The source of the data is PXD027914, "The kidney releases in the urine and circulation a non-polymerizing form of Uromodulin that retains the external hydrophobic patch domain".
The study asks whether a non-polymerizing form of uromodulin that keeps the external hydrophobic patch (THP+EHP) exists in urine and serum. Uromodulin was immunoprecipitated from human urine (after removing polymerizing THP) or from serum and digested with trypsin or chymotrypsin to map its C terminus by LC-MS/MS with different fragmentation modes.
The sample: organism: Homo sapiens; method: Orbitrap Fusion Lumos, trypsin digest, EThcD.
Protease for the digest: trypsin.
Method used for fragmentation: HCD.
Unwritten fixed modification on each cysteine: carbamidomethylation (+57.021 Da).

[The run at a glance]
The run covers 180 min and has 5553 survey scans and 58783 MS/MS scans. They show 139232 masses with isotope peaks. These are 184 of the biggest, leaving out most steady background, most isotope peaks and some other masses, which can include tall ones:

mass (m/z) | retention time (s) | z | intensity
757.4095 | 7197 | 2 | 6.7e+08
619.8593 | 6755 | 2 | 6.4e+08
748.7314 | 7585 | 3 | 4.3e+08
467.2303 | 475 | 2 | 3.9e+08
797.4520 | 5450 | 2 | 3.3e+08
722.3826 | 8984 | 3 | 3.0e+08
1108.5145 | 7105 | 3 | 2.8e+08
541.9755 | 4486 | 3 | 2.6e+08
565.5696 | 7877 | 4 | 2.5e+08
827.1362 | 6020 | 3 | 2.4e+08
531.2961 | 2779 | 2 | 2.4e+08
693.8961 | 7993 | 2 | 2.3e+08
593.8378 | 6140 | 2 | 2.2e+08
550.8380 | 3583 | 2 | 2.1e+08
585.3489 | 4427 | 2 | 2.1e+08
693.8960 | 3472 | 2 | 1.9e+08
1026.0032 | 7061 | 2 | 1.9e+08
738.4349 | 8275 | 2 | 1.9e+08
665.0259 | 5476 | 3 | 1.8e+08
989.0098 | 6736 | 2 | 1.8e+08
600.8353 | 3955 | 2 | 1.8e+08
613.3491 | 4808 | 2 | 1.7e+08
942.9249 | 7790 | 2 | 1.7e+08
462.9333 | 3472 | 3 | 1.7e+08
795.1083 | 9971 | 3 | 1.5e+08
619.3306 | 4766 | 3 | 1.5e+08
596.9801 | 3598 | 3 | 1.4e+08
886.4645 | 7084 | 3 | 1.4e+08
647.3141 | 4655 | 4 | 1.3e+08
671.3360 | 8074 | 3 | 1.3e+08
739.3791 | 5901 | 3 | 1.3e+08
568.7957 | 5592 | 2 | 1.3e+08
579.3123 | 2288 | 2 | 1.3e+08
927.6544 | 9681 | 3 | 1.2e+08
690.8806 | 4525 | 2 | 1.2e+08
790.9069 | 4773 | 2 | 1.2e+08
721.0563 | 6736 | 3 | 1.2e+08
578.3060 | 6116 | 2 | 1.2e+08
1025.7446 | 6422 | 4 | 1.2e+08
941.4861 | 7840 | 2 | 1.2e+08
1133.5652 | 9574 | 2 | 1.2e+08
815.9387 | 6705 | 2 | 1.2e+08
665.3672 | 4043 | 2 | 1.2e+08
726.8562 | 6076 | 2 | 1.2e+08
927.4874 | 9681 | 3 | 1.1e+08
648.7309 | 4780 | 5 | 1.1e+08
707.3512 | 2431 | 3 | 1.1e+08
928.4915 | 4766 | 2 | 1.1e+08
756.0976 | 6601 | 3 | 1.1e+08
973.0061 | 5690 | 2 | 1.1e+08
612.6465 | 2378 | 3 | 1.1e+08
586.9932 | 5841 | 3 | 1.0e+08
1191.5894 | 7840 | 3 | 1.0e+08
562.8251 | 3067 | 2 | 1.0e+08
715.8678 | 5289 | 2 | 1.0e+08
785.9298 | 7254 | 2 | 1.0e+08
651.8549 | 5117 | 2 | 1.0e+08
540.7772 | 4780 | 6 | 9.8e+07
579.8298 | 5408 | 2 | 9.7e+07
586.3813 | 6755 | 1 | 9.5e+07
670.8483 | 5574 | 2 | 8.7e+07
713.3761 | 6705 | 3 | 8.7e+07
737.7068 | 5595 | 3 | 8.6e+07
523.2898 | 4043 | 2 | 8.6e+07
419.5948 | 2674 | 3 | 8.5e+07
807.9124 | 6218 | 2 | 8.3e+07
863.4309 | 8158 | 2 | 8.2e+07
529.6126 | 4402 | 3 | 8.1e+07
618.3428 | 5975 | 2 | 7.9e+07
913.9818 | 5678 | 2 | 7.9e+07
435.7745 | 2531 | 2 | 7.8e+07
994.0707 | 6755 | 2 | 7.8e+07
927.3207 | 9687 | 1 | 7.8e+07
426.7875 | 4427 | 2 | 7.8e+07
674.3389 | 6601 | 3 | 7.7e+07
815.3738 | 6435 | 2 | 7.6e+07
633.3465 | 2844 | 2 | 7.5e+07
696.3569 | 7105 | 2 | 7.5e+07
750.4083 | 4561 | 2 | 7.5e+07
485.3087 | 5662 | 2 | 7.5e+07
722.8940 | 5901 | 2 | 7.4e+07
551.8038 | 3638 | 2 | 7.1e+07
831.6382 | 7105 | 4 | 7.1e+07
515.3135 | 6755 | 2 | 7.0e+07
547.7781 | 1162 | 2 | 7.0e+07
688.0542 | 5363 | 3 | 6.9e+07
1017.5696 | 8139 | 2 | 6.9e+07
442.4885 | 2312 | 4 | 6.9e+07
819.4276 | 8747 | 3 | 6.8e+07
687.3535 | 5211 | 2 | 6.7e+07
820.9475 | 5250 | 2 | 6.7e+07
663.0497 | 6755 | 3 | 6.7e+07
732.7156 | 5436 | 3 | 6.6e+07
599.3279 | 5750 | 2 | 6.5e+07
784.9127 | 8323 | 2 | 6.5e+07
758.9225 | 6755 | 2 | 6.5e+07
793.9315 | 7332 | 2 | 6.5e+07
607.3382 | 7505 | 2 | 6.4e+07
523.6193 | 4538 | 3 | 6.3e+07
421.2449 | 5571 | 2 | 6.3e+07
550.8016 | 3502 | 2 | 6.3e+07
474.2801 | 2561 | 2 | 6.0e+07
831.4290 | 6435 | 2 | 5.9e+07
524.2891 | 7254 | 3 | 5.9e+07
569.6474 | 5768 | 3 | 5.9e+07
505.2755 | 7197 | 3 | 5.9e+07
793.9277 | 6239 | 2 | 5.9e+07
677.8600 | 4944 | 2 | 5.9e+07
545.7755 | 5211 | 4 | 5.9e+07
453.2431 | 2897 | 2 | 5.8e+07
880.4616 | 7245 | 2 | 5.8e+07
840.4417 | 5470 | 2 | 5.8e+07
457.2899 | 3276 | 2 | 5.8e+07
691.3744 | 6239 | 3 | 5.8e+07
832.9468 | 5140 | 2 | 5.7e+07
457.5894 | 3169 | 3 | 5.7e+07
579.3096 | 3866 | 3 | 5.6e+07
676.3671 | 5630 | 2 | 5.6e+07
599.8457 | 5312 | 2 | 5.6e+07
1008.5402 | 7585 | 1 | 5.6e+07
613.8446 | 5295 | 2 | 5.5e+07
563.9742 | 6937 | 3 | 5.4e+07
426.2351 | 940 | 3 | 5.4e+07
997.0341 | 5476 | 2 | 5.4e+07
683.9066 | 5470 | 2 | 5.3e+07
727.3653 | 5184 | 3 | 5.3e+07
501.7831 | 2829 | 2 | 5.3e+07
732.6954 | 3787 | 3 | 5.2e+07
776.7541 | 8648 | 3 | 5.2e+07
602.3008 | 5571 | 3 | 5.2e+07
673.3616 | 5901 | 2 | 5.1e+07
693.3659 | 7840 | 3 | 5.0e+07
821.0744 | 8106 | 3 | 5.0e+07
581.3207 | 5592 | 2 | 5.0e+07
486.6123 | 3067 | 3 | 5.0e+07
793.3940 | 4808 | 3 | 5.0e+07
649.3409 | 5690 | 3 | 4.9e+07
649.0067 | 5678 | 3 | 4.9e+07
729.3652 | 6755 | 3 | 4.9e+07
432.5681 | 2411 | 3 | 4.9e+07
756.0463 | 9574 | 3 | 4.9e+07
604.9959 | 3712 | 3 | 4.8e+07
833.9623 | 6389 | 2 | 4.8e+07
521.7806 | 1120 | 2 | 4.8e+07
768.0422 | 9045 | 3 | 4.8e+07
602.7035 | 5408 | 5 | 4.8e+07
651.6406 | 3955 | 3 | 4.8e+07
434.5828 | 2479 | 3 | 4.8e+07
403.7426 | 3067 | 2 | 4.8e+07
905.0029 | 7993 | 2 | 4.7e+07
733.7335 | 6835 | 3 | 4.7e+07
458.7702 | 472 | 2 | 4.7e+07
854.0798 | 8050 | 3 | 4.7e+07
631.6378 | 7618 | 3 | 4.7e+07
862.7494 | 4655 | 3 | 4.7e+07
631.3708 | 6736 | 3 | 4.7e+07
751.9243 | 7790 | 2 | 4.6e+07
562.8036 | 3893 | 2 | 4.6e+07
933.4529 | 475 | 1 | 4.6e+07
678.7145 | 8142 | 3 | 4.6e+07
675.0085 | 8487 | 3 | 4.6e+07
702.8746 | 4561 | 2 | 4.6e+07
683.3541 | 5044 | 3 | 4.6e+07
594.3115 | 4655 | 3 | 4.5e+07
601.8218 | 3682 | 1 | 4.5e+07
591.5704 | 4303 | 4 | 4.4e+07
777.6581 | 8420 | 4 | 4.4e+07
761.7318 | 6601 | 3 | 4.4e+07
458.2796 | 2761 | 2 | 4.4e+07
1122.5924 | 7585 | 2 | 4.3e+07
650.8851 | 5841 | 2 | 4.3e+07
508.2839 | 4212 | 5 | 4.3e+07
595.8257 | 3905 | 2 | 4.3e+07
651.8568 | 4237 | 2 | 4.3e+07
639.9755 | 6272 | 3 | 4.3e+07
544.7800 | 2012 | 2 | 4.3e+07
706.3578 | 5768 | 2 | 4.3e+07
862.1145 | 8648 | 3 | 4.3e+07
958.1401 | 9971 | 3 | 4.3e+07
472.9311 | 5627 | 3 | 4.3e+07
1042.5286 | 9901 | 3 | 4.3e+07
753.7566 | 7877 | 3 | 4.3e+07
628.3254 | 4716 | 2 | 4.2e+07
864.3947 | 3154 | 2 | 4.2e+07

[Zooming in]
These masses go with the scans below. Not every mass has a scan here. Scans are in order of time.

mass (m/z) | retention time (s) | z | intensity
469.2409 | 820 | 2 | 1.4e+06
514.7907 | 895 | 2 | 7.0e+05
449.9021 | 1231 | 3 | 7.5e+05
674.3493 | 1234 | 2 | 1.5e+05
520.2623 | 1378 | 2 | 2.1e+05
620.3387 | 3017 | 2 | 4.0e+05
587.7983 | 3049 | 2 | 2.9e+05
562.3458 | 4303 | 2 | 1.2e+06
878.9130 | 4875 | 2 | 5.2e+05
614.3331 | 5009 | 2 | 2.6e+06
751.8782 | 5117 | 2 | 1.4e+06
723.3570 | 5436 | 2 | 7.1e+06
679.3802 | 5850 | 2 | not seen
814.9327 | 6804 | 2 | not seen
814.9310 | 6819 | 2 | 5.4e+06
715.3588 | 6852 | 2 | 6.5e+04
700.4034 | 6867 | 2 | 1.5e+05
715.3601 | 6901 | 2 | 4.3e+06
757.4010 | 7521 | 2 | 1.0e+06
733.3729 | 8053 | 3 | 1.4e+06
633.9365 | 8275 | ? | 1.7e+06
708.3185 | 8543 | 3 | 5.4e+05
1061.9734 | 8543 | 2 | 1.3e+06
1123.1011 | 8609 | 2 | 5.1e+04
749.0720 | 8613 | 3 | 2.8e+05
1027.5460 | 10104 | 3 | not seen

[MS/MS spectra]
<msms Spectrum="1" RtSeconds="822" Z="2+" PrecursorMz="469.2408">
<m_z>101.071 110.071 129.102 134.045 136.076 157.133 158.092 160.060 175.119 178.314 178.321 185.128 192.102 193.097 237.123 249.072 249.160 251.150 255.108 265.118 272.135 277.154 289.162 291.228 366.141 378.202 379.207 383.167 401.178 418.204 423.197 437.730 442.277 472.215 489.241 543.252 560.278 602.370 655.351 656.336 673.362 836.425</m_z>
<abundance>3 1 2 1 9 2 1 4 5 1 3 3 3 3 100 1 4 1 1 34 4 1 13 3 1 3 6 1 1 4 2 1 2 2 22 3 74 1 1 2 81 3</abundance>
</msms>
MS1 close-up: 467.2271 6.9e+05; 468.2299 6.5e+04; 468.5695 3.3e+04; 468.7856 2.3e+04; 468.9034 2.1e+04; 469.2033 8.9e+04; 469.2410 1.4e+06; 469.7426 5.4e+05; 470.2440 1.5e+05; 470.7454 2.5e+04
Putative peptide: TYIAAENR
Reliability: firm
Ions assigned:
136.08	Imm-Y
157.13	int(IA-CO)
158.09	y1-NH3
175.12	y1
185.13	int(IA)
237.12	a2
249.16	int(YI-CO)
265.12	b2
272.14	y2-NH3
277.15	int(YI)
289.16	y2
378.20	b3
401.18	y3-NH3
418.20	y3
472.22	y4-NH3
489.24	y4
543.25	y5-NH3
560.28	y5
655.35	y6-H2O
656.34	y6-NH3
673.36	y6
836.43	y7

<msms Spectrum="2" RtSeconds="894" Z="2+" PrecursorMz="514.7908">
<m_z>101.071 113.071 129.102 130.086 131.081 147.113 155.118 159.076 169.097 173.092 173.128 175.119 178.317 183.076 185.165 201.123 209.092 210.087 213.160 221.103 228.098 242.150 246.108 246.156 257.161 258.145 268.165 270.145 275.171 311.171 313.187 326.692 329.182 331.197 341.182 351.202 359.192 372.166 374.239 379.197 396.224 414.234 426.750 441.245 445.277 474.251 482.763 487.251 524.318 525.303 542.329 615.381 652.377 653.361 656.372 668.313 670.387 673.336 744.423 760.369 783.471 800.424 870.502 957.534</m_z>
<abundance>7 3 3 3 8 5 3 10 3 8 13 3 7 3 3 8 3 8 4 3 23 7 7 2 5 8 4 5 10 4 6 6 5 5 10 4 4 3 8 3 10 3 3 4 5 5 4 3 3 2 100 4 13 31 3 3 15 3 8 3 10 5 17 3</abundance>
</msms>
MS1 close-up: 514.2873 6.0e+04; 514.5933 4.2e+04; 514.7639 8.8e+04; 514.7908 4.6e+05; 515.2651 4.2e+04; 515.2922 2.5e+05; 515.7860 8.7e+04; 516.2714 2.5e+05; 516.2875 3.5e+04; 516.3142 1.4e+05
Putative peptide: ASSLQPAVQK
Reliability: firm
Ions assigned:
101.07	Imm-Q
129.10	y1-H2O
130.09	y1-NH3
131.08	a2
147.11	y1
159.08	b2
169.10	int(PA)
173.13	int(SL-CO)
201.12	int(SL)
228.10	b3-H2O
242.15	int(LQ)
246.11	b3
257.16	y2-H2O
258.15	y2-NH3
268.17	int(PAV)
275.17	y2
311.17	int(SLQ-H2O)
329.18	int(SLQ)
331.20	a4
341.18	b4-H2O
359.19	b4
374.24	y3
396.22	int(QPAV)
426.75	y8-H2O^2
445.28	y4
487.25	b5
525.30	y5-NH3
542.33	y5
653.36	y6-NH3
670.39	y6
783.47	y7
870.50	y8
957.53	y9

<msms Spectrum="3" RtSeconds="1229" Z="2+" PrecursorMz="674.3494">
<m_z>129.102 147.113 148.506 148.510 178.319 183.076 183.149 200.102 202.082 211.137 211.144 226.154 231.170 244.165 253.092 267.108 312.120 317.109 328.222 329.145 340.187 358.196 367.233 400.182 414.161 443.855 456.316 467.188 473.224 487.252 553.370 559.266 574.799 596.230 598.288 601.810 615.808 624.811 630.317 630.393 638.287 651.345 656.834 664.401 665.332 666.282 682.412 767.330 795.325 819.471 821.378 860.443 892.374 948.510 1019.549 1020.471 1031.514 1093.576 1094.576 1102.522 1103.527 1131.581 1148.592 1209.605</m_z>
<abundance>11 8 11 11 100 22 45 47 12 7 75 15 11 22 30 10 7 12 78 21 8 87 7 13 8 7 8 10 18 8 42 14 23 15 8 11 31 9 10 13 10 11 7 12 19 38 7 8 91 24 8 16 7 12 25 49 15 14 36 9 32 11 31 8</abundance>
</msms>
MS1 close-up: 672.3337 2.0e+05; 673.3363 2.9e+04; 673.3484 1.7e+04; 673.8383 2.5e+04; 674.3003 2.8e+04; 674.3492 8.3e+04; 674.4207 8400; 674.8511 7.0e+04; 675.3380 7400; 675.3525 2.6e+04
Putative peptide: AQEAEHEPKPLV
Reliability: firm
Ions assigned:
183.08	b2-NH3
183.15	int(PL-CO)
200.10	b2
211.14	int(PL)
226.15	int(PK)
231.17	y2
267.11	int(EH)
312.12	b3-NH3
328.22	y3
329.15	b3
400.18	b4
456.32	y4
467.19	int(EAEH)
553.37	y5
559.27	b10^2
574.80	y10^2
615.81	b11^2
630.32	y11-NH3^2
638.29	a6
664.40	y6-H2O
666.28	b6
682.41	y6
767.33	a7
795.33	b7
819.47	y7
892.37	b8
948.51	y8
1019.55	y9
1020.47	b9
1148.59	y10

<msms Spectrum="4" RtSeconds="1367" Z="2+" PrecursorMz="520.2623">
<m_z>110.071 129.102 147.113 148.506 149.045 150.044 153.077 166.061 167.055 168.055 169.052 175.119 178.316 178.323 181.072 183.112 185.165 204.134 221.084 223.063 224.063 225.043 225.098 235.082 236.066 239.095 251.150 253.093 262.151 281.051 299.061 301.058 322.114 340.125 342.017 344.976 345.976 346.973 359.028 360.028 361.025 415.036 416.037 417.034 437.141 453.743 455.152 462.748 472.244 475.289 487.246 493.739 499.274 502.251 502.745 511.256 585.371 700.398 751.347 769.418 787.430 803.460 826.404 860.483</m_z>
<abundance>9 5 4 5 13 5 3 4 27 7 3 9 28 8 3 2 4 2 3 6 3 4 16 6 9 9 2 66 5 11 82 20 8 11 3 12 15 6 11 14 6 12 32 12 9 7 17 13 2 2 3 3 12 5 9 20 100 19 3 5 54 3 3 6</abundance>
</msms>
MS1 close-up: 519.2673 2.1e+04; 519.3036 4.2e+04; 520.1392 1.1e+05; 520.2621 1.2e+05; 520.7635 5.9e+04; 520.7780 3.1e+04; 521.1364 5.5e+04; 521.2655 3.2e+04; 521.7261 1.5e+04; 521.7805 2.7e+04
Putative peptide: DHSDPLLSR
Reliability: firm
Ions assigned:
110.07	Imm-H
175.12	y1
225.10	a2
235.08	b2-H2O
253.09	b2
262.15	y2
322.11	b3-H2O
340.13	b3
437.14	b4-H2O
453.74	y8-H2O^2
455.15	b4
462.75	y8^2
511.26	precursor-H2O^2
585.37	y5
700.40	y6
769.42	y7-H2O
787.43	y7

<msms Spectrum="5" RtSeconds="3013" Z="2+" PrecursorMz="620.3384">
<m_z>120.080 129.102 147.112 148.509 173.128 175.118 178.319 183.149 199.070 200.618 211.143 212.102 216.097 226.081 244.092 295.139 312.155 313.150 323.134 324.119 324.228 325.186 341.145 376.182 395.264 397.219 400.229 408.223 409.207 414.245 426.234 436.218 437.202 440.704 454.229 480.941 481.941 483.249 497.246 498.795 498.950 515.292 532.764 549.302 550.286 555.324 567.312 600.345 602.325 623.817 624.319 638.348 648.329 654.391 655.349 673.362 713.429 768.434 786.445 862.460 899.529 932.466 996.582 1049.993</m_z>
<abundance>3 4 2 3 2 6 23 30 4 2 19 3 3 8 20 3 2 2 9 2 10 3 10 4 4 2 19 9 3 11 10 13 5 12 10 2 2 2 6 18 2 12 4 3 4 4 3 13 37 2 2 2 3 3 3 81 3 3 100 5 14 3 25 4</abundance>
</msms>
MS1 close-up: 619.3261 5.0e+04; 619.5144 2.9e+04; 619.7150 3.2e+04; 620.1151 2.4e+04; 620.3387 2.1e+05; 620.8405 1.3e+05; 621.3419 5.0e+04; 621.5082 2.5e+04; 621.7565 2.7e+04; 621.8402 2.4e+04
Putative peptide: ENPILASTPAAR
Reliability: firm
Ions assigned:
175.12	y1
183.15	int(PI-CO)
211.14	int(PI)
212.10	int(NP)
216.10	a2
226.08	b2-H2O
244.09	b2
313.15	a3
323.13	b3-H2O
324.12	b3-NH3
324.23	int(PIL)
325.19	int(NPI)
341.15	b3
395.26	int(PILA)
397.22	y4-NH3
414.25	y4
426.23	a4
436.22	b4-H2O
437.20	b4-NH3
454.23	b4
498.80	y10^2
515.29	y5
549.30	b5-H2O
550.29	b5-NH3
567.31	b5
602.33	y6
638.35	b6
655.35	y7-H2O
673.36	y7
768.43	y8-H2O
786.45	y8
899.53	y9
996.58	y10

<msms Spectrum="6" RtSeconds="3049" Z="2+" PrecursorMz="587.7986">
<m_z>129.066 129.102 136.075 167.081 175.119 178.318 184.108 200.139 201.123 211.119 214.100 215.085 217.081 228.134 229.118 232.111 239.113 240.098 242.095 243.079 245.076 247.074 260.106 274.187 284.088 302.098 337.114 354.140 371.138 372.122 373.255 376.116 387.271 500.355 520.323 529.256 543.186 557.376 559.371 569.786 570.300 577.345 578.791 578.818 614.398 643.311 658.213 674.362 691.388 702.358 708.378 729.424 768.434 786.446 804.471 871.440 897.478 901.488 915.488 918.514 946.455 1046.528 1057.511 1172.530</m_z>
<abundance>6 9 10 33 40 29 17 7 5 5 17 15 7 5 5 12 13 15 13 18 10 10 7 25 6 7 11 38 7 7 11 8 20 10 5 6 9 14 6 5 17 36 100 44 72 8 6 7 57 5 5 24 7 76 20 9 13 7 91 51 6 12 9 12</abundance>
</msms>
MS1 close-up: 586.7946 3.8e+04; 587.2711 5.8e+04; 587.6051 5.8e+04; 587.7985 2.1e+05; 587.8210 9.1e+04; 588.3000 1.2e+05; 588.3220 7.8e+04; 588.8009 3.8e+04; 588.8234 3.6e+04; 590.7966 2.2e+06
Putative peptide: QMEGDGGLLVR
Reliability: firm
Ions assigned:
175.12	y1
228.13	int(GGL)
232.11	a2
242.10	b2-H2O
243.08	b2-NH3
260.11	b2
274.19	y2
284.09	int(EGD-H2O)
302.10	int(EGD)
371.14	b3-H2O
372.12	b3-NH3
387.27	y3
500.36	y4
543.19	b5-H2O
557.38	y5
578.79	precursor-H2O^2
614.40	y6
658.21	b7-NH3
729.42	y7
768.43	y8-H2O
786.45	y8
897.48	y9-H2O
915.49	y9
1046.53	y10
Apparently also in the isolation window: QQNLNGFVVR, 2+, precursor 587.82. Ions: y3 373.26, y4 520.32, y5 577.35, y6 691.39, y7 804.47, y8 918.51

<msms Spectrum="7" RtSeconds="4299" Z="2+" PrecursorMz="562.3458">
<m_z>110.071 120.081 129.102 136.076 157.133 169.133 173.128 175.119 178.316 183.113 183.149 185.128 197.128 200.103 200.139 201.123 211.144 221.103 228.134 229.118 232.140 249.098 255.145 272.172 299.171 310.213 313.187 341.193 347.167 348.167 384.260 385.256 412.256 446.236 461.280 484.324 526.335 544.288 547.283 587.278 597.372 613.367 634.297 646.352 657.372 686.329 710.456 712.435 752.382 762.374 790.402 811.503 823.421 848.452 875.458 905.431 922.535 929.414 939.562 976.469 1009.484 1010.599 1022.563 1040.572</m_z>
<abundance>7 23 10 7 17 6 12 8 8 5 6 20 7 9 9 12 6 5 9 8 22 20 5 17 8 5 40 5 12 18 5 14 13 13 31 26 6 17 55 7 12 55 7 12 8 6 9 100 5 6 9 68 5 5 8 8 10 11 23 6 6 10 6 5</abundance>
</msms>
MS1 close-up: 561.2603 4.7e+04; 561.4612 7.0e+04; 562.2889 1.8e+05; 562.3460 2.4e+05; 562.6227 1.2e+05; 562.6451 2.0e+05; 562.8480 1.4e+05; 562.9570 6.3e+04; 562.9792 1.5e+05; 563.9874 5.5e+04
Putative peptide: LAQVVEVLPR
Reliability: firm
Ions assigned:
157.13	a2
175.12	y1
183.15	int(LP-CO)
185.13	b2
200.10	int(AQ)
200.14	int(QV-CO)
201.12	int(VE-CO)
211.14	int(LP)
228.13	int(QV)
229.12	int(VE)
255.15	y2-NH3
272.17	y2
299.17	int(AQV)
310.21	int(VLP)
313.19	b3
384.26	a4
385.26	y3
412.26	b4
461.28	y8-H2O^2
484.32	y4
613.37	y5
712.44	y6
811.50	y7
922.54	y8-NH3
939.56	y8
1010.60	y9

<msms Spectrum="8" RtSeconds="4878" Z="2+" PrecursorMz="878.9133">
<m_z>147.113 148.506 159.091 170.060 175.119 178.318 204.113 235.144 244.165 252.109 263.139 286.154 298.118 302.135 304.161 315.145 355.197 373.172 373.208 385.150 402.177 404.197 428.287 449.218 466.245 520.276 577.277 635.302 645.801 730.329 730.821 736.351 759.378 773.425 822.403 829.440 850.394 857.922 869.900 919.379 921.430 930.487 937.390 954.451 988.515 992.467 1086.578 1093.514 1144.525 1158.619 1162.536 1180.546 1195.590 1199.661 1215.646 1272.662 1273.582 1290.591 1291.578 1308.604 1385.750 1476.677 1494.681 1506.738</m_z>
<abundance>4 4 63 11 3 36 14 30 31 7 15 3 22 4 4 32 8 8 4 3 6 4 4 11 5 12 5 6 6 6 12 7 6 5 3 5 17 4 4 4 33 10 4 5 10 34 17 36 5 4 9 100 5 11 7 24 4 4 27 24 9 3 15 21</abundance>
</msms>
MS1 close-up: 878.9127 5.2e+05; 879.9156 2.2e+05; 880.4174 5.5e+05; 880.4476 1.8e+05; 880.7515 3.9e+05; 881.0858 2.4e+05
Putative peptide: YVWQSTAANTDFEPK
Reliability: firm
Ions assigned:
147.11	y1
159.09	Imm-W
235.14	a2
244.17	y2
263.14	b2
286.15	int(VW)
315.15	int(WQ)
355.20	y3-H2O
373.21	y3
402.18	int(WQS)
449.22	b3
520.28	y4
577.28	b4
635.30	y5
645.80	y12-H2O^2
736.35	y6
850.39	y7
869.90	precursor-H2O^2
921.43	y8
992.47	y9
1093.51	y10
1162.54	y11-H2O
1180.55	y11
1290.59	y12-H2O
1291.58	y12-NH3
1308.60	y12
1476.68	y13-H2O
1494.68	y13
Apparently also in the isolation window: ENGASVLGVTAENSPLAK, 2+, precursor 878.96. Ions: y4 428.29, y8 829.44, y9 930.49, y11 1086.58, y12 1199.66

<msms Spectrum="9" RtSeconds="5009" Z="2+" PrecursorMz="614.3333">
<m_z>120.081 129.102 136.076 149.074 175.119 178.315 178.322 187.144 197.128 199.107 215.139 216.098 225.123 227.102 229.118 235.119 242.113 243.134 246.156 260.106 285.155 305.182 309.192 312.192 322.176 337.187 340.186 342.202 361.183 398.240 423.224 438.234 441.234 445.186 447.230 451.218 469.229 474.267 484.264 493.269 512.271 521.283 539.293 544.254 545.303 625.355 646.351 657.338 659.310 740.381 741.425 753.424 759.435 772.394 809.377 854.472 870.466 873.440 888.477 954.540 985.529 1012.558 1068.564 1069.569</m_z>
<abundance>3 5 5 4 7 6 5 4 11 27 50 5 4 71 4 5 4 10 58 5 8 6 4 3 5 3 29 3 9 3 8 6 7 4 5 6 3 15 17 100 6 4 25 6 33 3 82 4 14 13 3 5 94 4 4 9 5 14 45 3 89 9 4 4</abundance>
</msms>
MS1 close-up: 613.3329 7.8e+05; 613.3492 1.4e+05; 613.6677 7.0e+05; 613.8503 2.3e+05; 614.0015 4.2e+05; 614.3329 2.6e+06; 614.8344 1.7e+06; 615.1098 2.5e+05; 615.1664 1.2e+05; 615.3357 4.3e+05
Putative peptide: ELPELTAIDAR
Reliability: firm
Ions assigned:
175.12	y1
199.11	int(PE-CO)
215.14	a2
225.12	b2-H2O
227.10	int(PE)
229.12	int(ID)
243.13	b2
246.16	y2
312.19	a3
322.18	b3-H2O
340.19	b3
361.18	y3
441.23	a4
451.22	b4-H2O
469.23	b4
474.27	y4
484.26	y9-H2O^2
493.27	y9^2
512.27	int(PELTA)
545.30	y5
625.36	int(PELTAI)
646.35	y6
741.43	y7-H2O
759.44	y7
870.47	y8-H2O
888.48	y8
985.53	y9

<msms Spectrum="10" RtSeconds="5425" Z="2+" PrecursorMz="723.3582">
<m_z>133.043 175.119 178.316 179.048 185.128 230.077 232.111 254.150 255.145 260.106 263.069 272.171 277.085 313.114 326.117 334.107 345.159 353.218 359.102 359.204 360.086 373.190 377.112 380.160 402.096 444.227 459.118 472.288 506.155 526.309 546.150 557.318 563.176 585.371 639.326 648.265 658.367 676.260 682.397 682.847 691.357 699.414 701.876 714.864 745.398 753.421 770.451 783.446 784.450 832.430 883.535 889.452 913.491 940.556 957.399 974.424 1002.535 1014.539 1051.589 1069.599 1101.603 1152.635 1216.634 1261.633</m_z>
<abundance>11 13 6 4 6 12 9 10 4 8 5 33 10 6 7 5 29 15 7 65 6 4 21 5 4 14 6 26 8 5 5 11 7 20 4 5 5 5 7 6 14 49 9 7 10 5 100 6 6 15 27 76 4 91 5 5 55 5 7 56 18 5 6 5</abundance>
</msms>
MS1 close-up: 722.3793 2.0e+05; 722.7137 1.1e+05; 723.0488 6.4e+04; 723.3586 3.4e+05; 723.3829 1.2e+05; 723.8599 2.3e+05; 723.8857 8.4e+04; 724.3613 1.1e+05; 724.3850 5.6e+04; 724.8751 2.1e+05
Putative peptide: NDM[Oxidation]EGLANLLSPR
Reliability: firm
Ions assigned:
175.12	y1
230.08	b2
255.15	y2-NH3
263.07	int(DM[Oxidation])
272.17	y2
277.09	int(M[Oxidation]E)
313.11	b3-CH4SO
334.11	int(M[Oxidation]EG)
359.10	b3-H2O
359.20	y3
360.09	b3-NH3
377.11	b3
472.29	y4
506.16	b4
546.15	b5-NH3
563.18	b5
585.37	y5
648.27	a6
676.26	b6
691.36	precursor-CH4SO^2
699.41	y6
753.42	y7-NH3
770.45	y7
883.54	y8
940.56	y9
957.40	b9-NH3
974.42	b9
1051.59	y10-H2O
1069.60	y10
1152.64	y11-CH4SO
1216.63	y11
Apparently also in the isolation window: ALCVIGSSTPVWR, 2+, precursor 723.38. Ions: b2 185.13, b3 345.16, b4 444.23, y4 557.32, y5 658.37, y6 745.40, y7 832.43, y8 889.45, y9 1002.54, y10 1101.60, y11 1261.63

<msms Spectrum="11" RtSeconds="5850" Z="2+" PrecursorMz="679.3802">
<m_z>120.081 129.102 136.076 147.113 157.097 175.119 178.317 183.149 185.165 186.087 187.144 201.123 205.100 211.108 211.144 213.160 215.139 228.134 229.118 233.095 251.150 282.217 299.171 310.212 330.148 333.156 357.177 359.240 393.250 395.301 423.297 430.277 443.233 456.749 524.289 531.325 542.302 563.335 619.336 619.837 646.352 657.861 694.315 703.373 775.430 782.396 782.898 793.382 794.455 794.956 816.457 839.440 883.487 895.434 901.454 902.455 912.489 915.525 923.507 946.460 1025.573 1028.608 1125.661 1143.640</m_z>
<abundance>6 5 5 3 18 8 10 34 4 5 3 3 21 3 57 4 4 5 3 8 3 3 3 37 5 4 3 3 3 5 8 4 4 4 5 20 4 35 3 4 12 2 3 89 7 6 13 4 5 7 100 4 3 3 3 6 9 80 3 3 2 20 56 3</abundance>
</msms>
Putative peptide: TMPLVLGDTALAR
Reliability: firm
Ions assigned:
175.12	y1
183.15	int(PL-CO)
185.17	int(LV-CO)
205.10	a2
211.14	int(PL)
213.16	int(LV)
233.10	b2
310.21	int(PLV)
330.15	b3
359.24	y3
423.30	int(PLVL)
430.28	y4
443.23	b4
524.29	b5-H2O
531.33	y5
542.30	b5
563.34	y11^2
646.35	y6
703.37	y7
816.46	y8
915.53	y9
1028.61	y10
1125.66	y11

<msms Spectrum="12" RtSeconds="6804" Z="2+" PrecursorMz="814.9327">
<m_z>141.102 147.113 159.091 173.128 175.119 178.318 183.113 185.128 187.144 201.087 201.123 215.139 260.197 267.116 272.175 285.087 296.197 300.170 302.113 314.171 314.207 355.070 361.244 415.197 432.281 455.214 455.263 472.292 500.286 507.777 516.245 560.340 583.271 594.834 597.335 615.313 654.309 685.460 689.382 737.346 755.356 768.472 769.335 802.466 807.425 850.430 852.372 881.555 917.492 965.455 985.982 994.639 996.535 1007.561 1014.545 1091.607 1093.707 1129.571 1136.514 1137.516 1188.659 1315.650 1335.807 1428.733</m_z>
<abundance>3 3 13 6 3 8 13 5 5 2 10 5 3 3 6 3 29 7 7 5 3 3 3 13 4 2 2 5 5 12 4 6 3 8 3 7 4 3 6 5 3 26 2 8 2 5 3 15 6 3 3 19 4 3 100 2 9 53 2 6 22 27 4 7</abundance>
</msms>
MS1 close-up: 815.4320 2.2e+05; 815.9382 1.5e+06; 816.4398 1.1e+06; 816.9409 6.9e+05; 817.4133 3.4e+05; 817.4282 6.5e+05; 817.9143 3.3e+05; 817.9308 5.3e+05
Putative peptide: VTLWDPDLEQATIK
Reliability: firm
Ions assigned:
147.11	y1
159.09	Imm-W
173.13	a2
183.11	b2-H2O
187.14	int(TL-CO)
201.12	b2
215.14	int(TL)
260.20	y2
272.18	int(LW-CO)
296.20	b3-H2O
300.17	int(LW)
302.11	int(WD)
314.21	b3
361.24	y3
415.20	int(LWD)
432.28	y4
455.21	int(PDLE)
472.29	a4
500.29	b4
507.78	y9^2
516.25	int(TLWD)
560.34	y5
583.27	int(PDLEQ)
615.31	b5
654.31	int(PDLEQA)
689.38	y6
802.47	y7
917.49	y8
996.54	y9-H2O
1014.55	y9
1129.57	y10
1315.65	y11
1428.73	y12

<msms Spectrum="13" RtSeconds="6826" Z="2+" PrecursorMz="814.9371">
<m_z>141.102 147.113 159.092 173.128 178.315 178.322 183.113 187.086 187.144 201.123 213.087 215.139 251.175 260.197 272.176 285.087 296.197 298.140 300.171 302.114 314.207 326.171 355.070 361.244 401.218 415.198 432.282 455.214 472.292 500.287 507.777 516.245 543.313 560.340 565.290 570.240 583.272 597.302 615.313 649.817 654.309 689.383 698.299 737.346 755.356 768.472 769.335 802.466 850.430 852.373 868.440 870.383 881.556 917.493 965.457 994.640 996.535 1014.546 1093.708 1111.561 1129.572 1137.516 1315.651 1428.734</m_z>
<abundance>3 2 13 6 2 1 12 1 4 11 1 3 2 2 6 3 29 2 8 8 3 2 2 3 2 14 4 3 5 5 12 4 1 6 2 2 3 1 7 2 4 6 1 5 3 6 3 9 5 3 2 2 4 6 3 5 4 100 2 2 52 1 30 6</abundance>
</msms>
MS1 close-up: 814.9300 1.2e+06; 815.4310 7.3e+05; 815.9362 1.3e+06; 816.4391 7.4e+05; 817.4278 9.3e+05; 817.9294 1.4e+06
Same precursor as scan 12 and at about the same time. The peaks in common include that scan's y6, y7, y8, y9, y9^2, y10, y11 and y12.
Putative peptide: VTLWDPDLEQATIK
Reliability: good
Ions assigned:
147.11	y1
159.09	Imm-W
173.13	a2
183.11	b2-H2O
187.14	int(TL-CO)
201.12	b2
213.09	int(DP)
215.14	int(TL)
260.20	y2
272.18	int(LW-CO)
296.20	b3-H2O
300.17	int(LW)
302.11	int(WD)
314.21	b3
326.17	int(PDL)
361.24	y3
401.22	int(TLW)
415.20	int(LWD)
432.28	y4
455.21	int(PDLE)
472.29	a4
500.29	b4
507.78	y9^2
516.25	int(TLWD)
543.31	y5-NH3
560.34	y5
565.29	y10^2
583.27	int(PDLEQ)
597.30	b5-H2O
615.31	b5
649.82	y11-NH3^2
654.31	int(PDLEQA)
689.38	y6
802.47	y7
917.49	y8
996.54	y9-H2O
1014.55	y9
1111.56	y10-H2O
1129.57	y10
1315.65	y11
1428.73	y12

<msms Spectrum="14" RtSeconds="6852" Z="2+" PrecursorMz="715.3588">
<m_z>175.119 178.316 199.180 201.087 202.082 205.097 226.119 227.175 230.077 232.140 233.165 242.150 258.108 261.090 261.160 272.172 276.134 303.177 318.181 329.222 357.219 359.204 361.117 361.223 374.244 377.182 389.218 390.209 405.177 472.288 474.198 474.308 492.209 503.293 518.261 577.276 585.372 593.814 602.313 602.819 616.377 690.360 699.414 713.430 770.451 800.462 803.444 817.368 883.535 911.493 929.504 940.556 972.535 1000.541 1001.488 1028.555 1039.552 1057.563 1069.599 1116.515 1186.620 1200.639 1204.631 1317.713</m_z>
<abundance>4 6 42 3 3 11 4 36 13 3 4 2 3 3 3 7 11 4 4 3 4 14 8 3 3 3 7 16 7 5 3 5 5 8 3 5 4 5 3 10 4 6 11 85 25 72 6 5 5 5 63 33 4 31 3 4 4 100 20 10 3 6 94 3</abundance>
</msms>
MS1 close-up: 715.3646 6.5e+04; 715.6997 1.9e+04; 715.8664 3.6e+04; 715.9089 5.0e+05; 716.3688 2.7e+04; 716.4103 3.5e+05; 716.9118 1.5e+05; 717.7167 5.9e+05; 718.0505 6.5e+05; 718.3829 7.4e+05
Relative to scan 10, the neutral mass is about 16.00 Da lighter. Shared peaks include that scan's y3, y4, y5, y6, y7, y8, y9 and y10. Shifted by that mass: scan 10's b3 to 361.12, y11 to 1200.64.
Putative peptide: NDMEGLANLLSPR
Reliability: firm
Ions assigned:
175.12	y1
202.08	a2
230.08	b2
272.17	y2
359.20	y3
361.12	b3
472.29	y4
585.37	y5
699.41	y6
770.45	y7
883.54	y8
940.56	y9
1069.60	y10
1200.64	y11
Apparently also in the isolation window: LLFGAESPLLSAGR, 2+, precursor 715.90. Ions: b2 227.18, y2 232.14, y3 303.18, b3 374.24, y4 390.21, y5 503.29, y6 616.38, y7 713.43, y8 800.46, y9 929.50, y10 1000.54, y11 1057.56, y12 1204.63, y13 1317.71

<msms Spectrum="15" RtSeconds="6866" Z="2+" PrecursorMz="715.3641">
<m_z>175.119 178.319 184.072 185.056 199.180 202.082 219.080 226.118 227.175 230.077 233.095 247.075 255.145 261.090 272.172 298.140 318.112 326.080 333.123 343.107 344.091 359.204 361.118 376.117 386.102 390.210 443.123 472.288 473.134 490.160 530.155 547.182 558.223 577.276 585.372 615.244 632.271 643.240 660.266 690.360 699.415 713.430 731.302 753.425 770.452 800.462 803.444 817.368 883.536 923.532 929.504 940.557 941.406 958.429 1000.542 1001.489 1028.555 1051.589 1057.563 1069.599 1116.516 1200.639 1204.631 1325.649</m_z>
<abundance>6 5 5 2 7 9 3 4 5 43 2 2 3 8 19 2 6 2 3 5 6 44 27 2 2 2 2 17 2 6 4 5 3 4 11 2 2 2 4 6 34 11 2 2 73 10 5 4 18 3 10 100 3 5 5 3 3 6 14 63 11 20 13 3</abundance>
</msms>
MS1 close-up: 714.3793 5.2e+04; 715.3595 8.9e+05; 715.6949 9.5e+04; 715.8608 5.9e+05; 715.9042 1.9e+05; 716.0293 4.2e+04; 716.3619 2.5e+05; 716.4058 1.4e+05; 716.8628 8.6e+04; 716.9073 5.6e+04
The same precursor as scan 14 and at about the same time. Recurring here: that scan's y4, y5, y6, y7, y8, y9, y10 and y11.
Putative peptide: NDMEGLANLLSPR
Reliability: good
Ions assigned:
175.12	y1
199.18	int(LL-CO)
202.08	a2
219.08	int(DM-CO)
227.18	int(LL)
230.08	b2
233.10	int(ME-CO)
247.08	int(DM)
255.15	y2-NH3
261.09	int(ME)
272.17	y2
318.11	int(MEG)
333.12	a3
343.11	b3-H2O
344.09	b3-NH3
359.20	y3
361.12	b3
376.12	int(DME)
472.29	y4
473.13	b4-NH3
490.16	b4
530.16	b5-NH3
547.18	b5
585.37	y5
632.27	a6
643.24	b6-NH3
660.27	b6
699.42	y6
731.30	b7
753.43	y7-NH3
770.45	y7
883.54	y8
923.53	y9-NH3
940.56	y9
941.41	b9-NH3
958.43	b9
1051.59	y10-H2O
1069.60	y10
1200.64	y11

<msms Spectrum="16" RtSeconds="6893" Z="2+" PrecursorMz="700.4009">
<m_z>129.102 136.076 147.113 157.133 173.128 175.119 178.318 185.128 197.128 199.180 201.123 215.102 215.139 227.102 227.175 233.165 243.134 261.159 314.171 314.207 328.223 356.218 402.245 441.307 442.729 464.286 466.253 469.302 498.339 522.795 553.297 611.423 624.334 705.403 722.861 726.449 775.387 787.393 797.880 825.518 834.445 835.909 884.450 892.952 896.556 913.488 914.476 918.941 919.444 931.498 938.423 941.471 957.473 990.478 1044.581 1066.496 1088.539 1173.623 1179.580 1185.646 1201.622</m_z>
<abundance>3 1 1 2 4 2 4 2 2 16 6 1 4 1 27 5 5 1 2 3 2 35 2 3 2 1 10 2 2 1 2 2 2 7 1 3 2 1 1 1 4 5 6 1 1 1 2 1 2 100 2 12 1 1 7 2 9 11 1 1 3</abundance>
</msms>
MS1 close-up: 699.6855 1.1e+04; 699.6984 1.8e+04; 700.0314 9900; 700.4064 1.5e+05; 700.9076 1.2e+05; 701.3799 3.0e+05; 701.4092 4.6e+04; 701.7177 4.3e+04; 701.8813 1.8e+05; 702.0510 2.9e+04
Putative peptide: LLEIPEGFVVQR
Reliability: tentative
Close rivals: LLELPEGFVVQR (tentative)
Ions assigned (first sequence):
175.12	y1
199.18	a2
215.14	int(LE-CO)
227.10	int(PE)
227.18	b2
243.13	int(LE)
328.22	a3
356.22	b3
402.25	y3
441.31	a4
466.25	y8^2
469.30	b4
522.80	y9^2
705.40	y6
834.45	y7
913.49	y8-H2O
914.48	y8-NH3
931.50	y8
1044.58	y9
1173.62	y10
Apparently also in the isolation window: SLLFGPYAGFTTK, 2+, precursor 701.38. Ions: y1 147.11, b2 201.12, b3 314.21, y5 553.30, y6 624.33, y7 787.39, y8 884.45, y9 941.47, y10 1088.54, y11 1201.62

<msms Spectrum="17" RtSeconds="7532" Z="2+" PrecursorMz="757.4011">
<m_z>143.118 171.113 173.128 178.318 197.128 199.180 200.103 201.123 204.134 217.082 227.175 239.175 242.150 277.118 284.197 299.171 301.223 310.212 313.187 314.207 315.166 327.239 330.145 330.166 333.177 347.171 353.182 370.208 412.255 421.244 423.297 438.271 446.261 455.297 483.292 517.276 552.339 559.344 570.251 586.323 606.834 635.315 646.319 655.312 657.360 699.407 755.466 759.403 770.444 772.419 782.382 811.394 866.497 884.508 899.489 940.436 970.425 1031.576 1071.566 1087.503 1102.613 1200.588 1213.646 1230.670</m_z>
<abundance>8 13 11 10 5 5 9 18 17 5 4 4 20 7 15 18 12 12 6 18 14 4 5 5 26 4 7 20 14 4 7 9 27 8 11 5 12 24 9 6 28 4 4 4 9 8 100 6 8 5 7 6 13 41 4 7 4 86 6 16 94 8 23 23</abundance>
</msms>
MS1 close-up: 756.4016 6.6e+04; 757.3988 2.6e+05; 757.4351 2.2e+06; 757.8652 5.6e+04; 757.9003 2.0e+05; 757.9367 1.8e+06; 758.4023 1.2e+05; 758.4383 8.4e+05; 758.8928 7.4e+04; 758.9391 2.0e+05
Putative peptide: SLLLFELQHEGEV
Reliability: good
Ions assigned:
173.13	a2
201.12	b2
314.21	b3
570.25	y5
811.39	y7
940.44	y8
1087.50	y9
1200.59	y10

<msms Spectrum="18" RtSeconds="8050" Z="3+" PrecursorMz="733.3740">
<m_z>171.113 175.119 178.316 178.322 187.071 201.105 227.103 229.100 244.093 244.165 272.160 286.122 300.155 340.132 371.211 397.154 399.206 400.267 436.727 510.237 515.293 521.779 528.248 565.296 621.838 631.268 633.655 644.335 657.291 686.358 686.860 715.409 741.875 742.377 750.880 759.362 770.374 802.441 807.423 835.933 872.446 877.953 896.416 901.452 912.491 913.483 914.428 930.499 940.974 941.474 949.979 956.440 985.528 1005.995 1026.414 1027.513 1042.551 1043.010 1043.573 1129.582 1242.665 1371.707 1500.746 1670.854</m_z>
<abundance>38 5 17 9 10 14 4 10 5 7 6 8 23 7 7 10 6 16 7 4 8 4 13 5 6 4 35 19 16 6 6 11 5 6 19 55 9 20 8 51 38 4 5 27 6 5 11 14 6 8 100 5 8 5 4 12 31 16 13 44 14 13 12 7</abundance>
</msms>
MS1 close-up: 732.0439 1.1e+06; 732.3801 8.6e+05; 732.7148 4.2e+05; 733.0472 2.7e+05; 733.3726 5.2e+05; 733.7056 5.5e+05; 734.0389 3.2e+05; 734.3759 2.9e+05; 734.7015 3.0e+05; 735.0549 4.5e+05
Putative peptide: LGEPMGLEELSGLIDEDRPK
Reliability: firm
Ions assigned:
171.11	b2
187.07	int(GE)
201.11	int(PM-CO)
227.10	int(EP)
229.10	int(PM)
244.17	y2
272.16	a3
286.12	int(PMG)
300.16	b3
399.21	int(PMGL)
400.27	y3
436.73	y7^2
510.24	b5-H2O
515.29	y4
521.78	y9^2
528.25	b5
565.30	y10^2
621.84	y11^2
633.66	y17^3
644.34	y5
657.29	int(PMGLEE)
686.36	y12^2
686.86	y12^2+i
741.88	y13-H2O^2
742.38	y13-H2O^2+i
750.88	y13^2
759.36	y6
807.42	y14^2
835.93	y15^2
872.45	y7
901.45	y16^2
940.97	y17-H2O^2
941.47	y17-NH3^2
949.98	y17^2
956.44	b9
985.53	y8
1006.00	y18-NH3^2
1042.55	y9
1043.01	y19^2
1129.58	y10
1242.67	y11
1371.71	y12
1500.75	y13
1670.85	y15

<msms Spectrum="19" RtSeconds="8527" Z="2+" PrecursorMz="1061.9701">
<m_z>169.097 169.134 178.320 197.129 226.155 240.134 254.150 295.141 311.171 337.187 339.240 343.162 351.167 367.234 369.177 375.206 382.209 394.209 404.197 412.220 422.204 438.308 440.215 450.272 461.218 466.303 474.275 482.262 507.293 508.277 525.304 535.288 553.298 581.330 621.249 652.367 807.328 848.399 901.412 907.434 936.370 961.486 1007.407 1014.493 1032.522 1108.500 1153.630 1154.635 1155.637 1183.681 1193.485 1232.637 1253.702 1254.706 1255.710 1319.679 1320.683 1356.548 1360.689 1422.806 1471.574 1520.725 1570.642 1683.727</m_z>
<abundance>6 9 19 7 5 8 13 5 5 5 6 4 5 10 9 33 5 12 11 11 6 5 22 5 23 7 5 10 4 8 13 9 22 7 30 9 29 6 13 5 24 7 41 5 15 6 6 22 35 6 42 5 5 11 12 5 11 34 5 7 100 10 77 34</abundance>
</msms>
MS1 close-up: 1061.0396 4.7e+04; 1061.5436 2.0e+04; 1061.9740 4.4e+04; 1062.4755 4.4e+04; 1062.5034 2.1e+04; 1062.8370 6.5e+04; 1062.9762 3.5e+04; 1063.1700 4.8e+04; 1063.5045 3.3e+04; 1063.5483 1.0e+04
Putative peptide: ADGPVLVDYWAEWCGPCK
Reliability: firm
Ions assigned:
169.13	int(PV-CO)
197.13	int(PV)
254.15	int(GPV)
367.23	int(GPVL)
369.18	int(DGPV)
404.20	y3
412.22	a5
422.20	b5-H2O
440.22	b5
461.22	y4
525.30	a6
535.29	b6-H2O
553.30	b6
621.25	y5
652.37	b7
807.33	y6
936.37	y7
1007.41	y8
1193.49	y9
1356.55	y10
1471.57	y11
1570.64	y12
1683.73	y13
Apparently also in the isolation window: VVSEITESNGSSSMASVCGASLALMDAGVPMK, 3+, precursor 1062.50. Ions: y3 375.21, y4 474.28, y8 848.40, y9 961.49, y10 1032.52, y12 1232.64, y14 1360.69, y15 1520.73

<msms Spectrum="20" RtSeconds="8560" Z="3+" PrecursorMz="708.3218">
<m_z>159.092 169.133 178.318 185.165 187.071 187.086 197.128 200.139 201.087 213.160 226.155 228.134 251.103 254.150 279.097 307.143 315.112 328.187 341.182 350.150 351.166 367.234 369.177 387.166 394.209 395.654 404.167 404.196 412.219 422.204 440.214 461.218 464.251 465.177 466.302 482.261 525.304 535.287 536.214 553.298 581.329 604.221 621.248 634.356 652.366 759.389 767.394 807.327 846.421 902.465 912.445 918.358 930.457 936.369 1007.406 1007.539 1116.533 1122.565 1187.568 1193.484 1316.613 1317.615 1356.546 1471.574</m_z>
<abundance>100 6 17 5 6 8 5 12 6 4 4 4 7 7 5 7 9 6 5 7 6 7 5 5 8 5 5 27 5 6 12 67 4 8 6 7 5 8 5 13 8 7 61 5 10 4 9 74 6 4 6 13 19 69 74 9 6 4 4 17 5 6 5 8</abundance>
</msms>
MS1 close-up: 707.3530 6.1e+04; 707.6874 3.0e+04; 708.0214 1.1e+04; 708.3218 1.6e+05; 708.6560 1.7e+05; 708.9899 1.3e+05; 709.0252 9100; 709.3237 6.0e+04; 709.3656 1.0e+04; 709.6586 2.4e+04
The same neutral mass as scan 19, in a different charge state. Recurring here: that scan's y4, y5, y6, y7, y8, y9, y10 and y11.
Putative peptide: ADGPVLVDYWAEWCGPCK
Reliability: good
Ions assigned:
159.09	Imm-W
169.13	int(PV-CO)
185.17	int(VL-CO)
187.07	b2
197.13	int(PV)
201.09	int(AE)
213.16	int(VL)
251.10	int(DY-CO)
254.15	int(GPV)
279.10	int(DY)
307.14	y2
315.11	int(CGP)
328.19	int(LVD)
350.15	int(YW)
367.23	int(GPVL)
369.18	int(DGPV)
387.17	y3-NH3
395.65	y6-NH3^2
404.17	y6^2
404.20	y3
412.22	a5
422.20	b5-H2O
440.21	b5
461.22	y4
465.18	int(DYW)
525.30	a6
535.29	b6-H2O
536.21	int(DYWA)
553.30	b6
604.22	y5-NH3
621.25	y5
634.36	b7-H2O
652.37	b7
767.39	b8
807.33	y6
902.47	a9
912.45	b9-H2O
918.36	y7-H2O
930.46	b9
936.37	y7
1007.41	y8
1116.53	b10
1187.57	b11
1193.48	y9
1316.61	b12
1317.62	b12+i
1356.55	y10
1471.57	y11

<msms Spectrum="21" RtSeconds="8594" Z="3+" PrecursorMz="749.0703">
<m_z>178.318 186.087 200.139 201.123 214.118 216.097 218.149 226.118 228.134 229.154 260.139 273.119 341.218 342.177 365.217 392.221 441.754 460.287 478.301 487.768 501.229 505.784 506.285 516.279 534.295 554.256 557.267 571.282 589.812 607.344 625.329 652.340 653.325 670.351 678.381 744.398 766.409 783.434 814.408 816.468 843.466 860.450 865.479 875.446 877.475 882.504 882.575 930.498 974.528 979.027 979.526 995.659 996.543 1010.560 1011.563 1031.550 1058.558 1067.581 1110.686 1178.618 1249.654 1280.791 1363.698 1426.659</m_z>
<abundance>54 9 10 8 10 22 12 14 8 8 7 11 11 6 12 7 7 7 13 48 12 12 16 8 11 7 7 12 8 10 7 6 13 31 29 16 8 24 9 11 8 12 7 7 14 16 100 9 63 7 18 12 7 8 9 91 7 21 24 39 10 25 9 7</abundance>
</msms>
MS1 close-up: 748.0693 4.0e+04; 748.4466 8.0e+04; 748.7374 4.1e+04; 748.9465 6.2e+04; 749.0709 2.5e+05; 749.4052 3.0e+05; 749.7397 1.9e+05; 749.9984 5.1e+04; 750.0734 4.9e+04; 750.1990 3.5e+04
Putative peptide: LSQNQVLVNAFGPQAAELFAK
Reliability: firm
Ions assigned:
186.09	int(NA)
200.14	y2-H2O
201.12	b2
214.12	int(VN)
218.15	y2
226.12	int(PQ)
228.13	int(QV)
341.22	int(QVL)
342.18	int(NQV)
365.22	y3
478.30	y4
487.77	y9^2
516.28	y10^2
554.26	b5-NH3
571.28	b5
589.81	y11^2
607.34	y5
625.33	y12^2
652.34	b6-H2O
653.33	b6-NH3
670.35	b6
678.38	y6
766.41	b7-NH3
783.43	b7
860.45	y8-NH3
865.48	b8-NH3
877.48	y8
882.50	b8
974.53	y9
979.53	b9-NH3
996.54	b9
1031.55	y10
1067.58	b10
1178.62	y11
1249.65	y12
1363.70	y13
Apparently also in the isolation window: SQGLDIPVLILTAR, 2+, precursor 748.45. Ions: b2 216.10, b3 273.12, y4 460.29, b5 501.23, y8 882.58, y9 995.66, y10 1110.69, y12 1280.79

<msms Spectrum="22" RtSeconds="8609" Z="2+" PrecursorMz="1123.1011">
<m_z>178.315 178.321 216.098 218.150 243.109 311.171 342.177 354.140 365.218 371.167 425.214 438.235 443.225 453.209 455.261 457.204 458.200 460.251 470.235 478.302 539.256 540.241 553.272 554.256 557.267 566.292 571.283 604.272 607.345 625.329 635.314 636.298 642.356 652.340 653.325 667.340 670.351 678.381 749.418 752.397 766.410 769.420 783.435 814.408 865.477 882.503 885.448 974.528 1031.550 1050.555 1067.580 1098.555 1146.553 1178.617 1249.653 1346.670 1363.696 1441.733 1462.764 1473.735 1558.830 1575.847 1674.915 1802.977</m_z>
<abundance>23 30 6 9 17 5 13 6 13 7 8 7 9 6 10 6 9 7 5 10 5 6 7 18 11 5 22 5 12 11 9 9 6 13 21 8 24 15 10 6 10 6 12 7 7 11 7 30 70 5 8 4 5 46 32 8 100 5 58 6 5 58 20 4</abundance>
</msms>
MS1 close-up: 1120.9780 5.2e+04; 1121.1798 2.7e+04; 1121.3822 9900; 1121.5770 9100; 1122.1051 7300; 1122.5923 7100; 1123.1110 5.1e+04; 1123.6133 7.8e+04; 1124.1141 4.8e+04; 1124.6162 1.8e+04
Same neutral mass as scan 21, in a different charge state and at about the same time. Recurring here: scan 21's y5, y6, y9, y10, y11, y12, y12^2 and y13.
Putative peptide: LSQNQVLVNAFGPQAAELFAK
Reliability: firm
Ions assigned:
216.10	int(SQ)
218.15	y2
243.11	int(QN)
311.17	b3-H2O
342.18	int(NQV)
365.22	y3
371.17	int(QNQ)
425.21	b4-H2O
443.23	b4
455.26	int(NQVL)
458.20	int(SQNQ)
470.24	int(QNQV)
478.30	y4
553.27	b5-H2O
554.26	b5-NH3
571.28	b5
607.35	y5
625.33	y12^2
642.36	a6
652.34	b6-H2O
653.33	b6-NH3
670.35	b6
678.38	y6
749.42	y7
766.41	b7-NH3
783.44	b7
865.48	b8-NH3
882.50	b8
974.53	y9
1031.55	y10
1050.56	b10-NH3
1067.58	b10
1178.62	y11
1249.65	y12
1346.67	y13-NH3
1363.70	y13
1462.76	y14
1558.83	y15-NH3
1575.85	y15
1674.92	y16
1802.98	y17

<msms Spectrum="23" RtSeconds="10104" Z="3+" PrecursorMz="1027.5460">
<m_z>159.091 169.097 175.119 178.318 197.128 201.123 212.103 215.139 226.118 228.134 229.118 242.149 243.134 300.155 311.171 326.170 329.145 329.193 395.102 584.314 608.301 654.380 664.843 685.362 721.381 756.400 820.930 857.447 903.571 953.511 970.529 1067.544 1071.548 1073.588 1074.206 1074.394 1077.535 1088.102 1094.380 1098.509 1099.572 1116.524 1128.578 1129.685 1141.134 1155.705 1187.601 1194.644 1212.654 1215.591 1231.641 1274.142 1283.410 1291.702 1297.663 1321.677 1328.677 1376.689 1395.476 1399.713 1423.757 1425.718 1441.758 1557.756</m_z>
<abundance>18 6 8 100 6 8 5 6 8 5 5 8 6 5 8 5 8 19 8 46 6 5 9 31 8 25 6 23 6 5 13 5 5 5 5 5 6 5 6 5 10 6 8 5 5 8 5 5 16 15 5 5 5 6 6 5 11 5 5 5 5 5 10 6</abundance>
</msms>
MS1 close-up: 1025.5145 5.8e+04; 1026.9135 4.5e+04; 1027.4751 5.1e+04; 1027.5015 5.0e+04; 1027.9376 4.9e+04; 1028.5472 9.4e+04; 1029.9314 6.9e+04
Putative peptide: MGTGVDELLEAVLLQAEVLELTATPSAPGR
Reliability: good
Ions assigned:
175.12	y1
226.12	int(APG)
300.16	int(EAV)
329.15	int(QAE)
329.19	y3
584.31	y6
685.36	y7
756.40	y8
857.45	y9
953.51	y10-NH3
970.53	y10
1098.51	b11-H2O
1099.57	y11
1116.52	b11
1187.60	a12
1194.64	y12-H2O
1212.65	y12
1215.59	b12
1328.68	b13
1423.76	b14-H2O
1441.76	b14

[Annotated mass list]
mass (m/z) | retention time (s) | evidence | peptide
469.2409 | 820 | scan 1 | TYIAAENR
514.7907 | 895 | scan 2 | ASSLQPAVQK
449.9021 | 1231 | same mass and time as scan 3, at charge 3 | AQEAEHEPKPLV
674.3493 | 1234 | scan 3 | AQEAEHEPKPLV
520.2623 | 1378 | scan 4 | DHSDPLLSR
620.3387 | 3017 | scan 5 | ENPILASTPAAR
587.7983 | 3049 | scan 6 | QMEGDGGLLVR
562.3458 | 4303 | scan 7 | LAQVVEVLPR
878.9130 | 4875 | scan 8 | YVWQSTAANTDFEPK
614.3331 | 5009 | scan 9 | ELPELTAIDAR
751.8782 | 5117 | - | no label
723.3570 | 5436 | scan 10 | NDM[Oxidation]EGLANLLSPR
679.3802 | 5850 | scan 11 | TMPLVLGDTALAR
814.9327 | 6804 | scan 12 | VTLWDPDLEQATIK
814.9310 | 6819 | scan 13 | VTLWDPDLEQATIK
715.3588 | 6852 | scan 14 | NDMEGLANLLSPR
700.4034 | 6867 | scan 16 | LLEIPEGFVVQR (I or L uncertain)
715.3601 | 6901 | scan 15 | NDMEGLANLLSPR
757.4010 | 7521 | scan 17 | SLLLFELQHEGEV
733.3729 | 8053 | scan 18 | LGEPMGLEELSGLIDEDRPK
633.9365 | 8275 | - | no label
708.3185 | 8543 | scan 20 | ADGPVLVDYWAEWCGPCK
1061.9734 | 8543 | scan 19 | ADGPVLVDYWAEWCGPCK
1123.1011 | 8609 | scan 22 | LSQNQVLVNAFGPQAAELFAK
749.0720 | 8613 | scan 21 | LSQNQVLVNAFGPQAAELFAK
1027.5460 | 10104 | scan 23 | MGTGVDELLEAVLLQAEVLELTATPSAPGR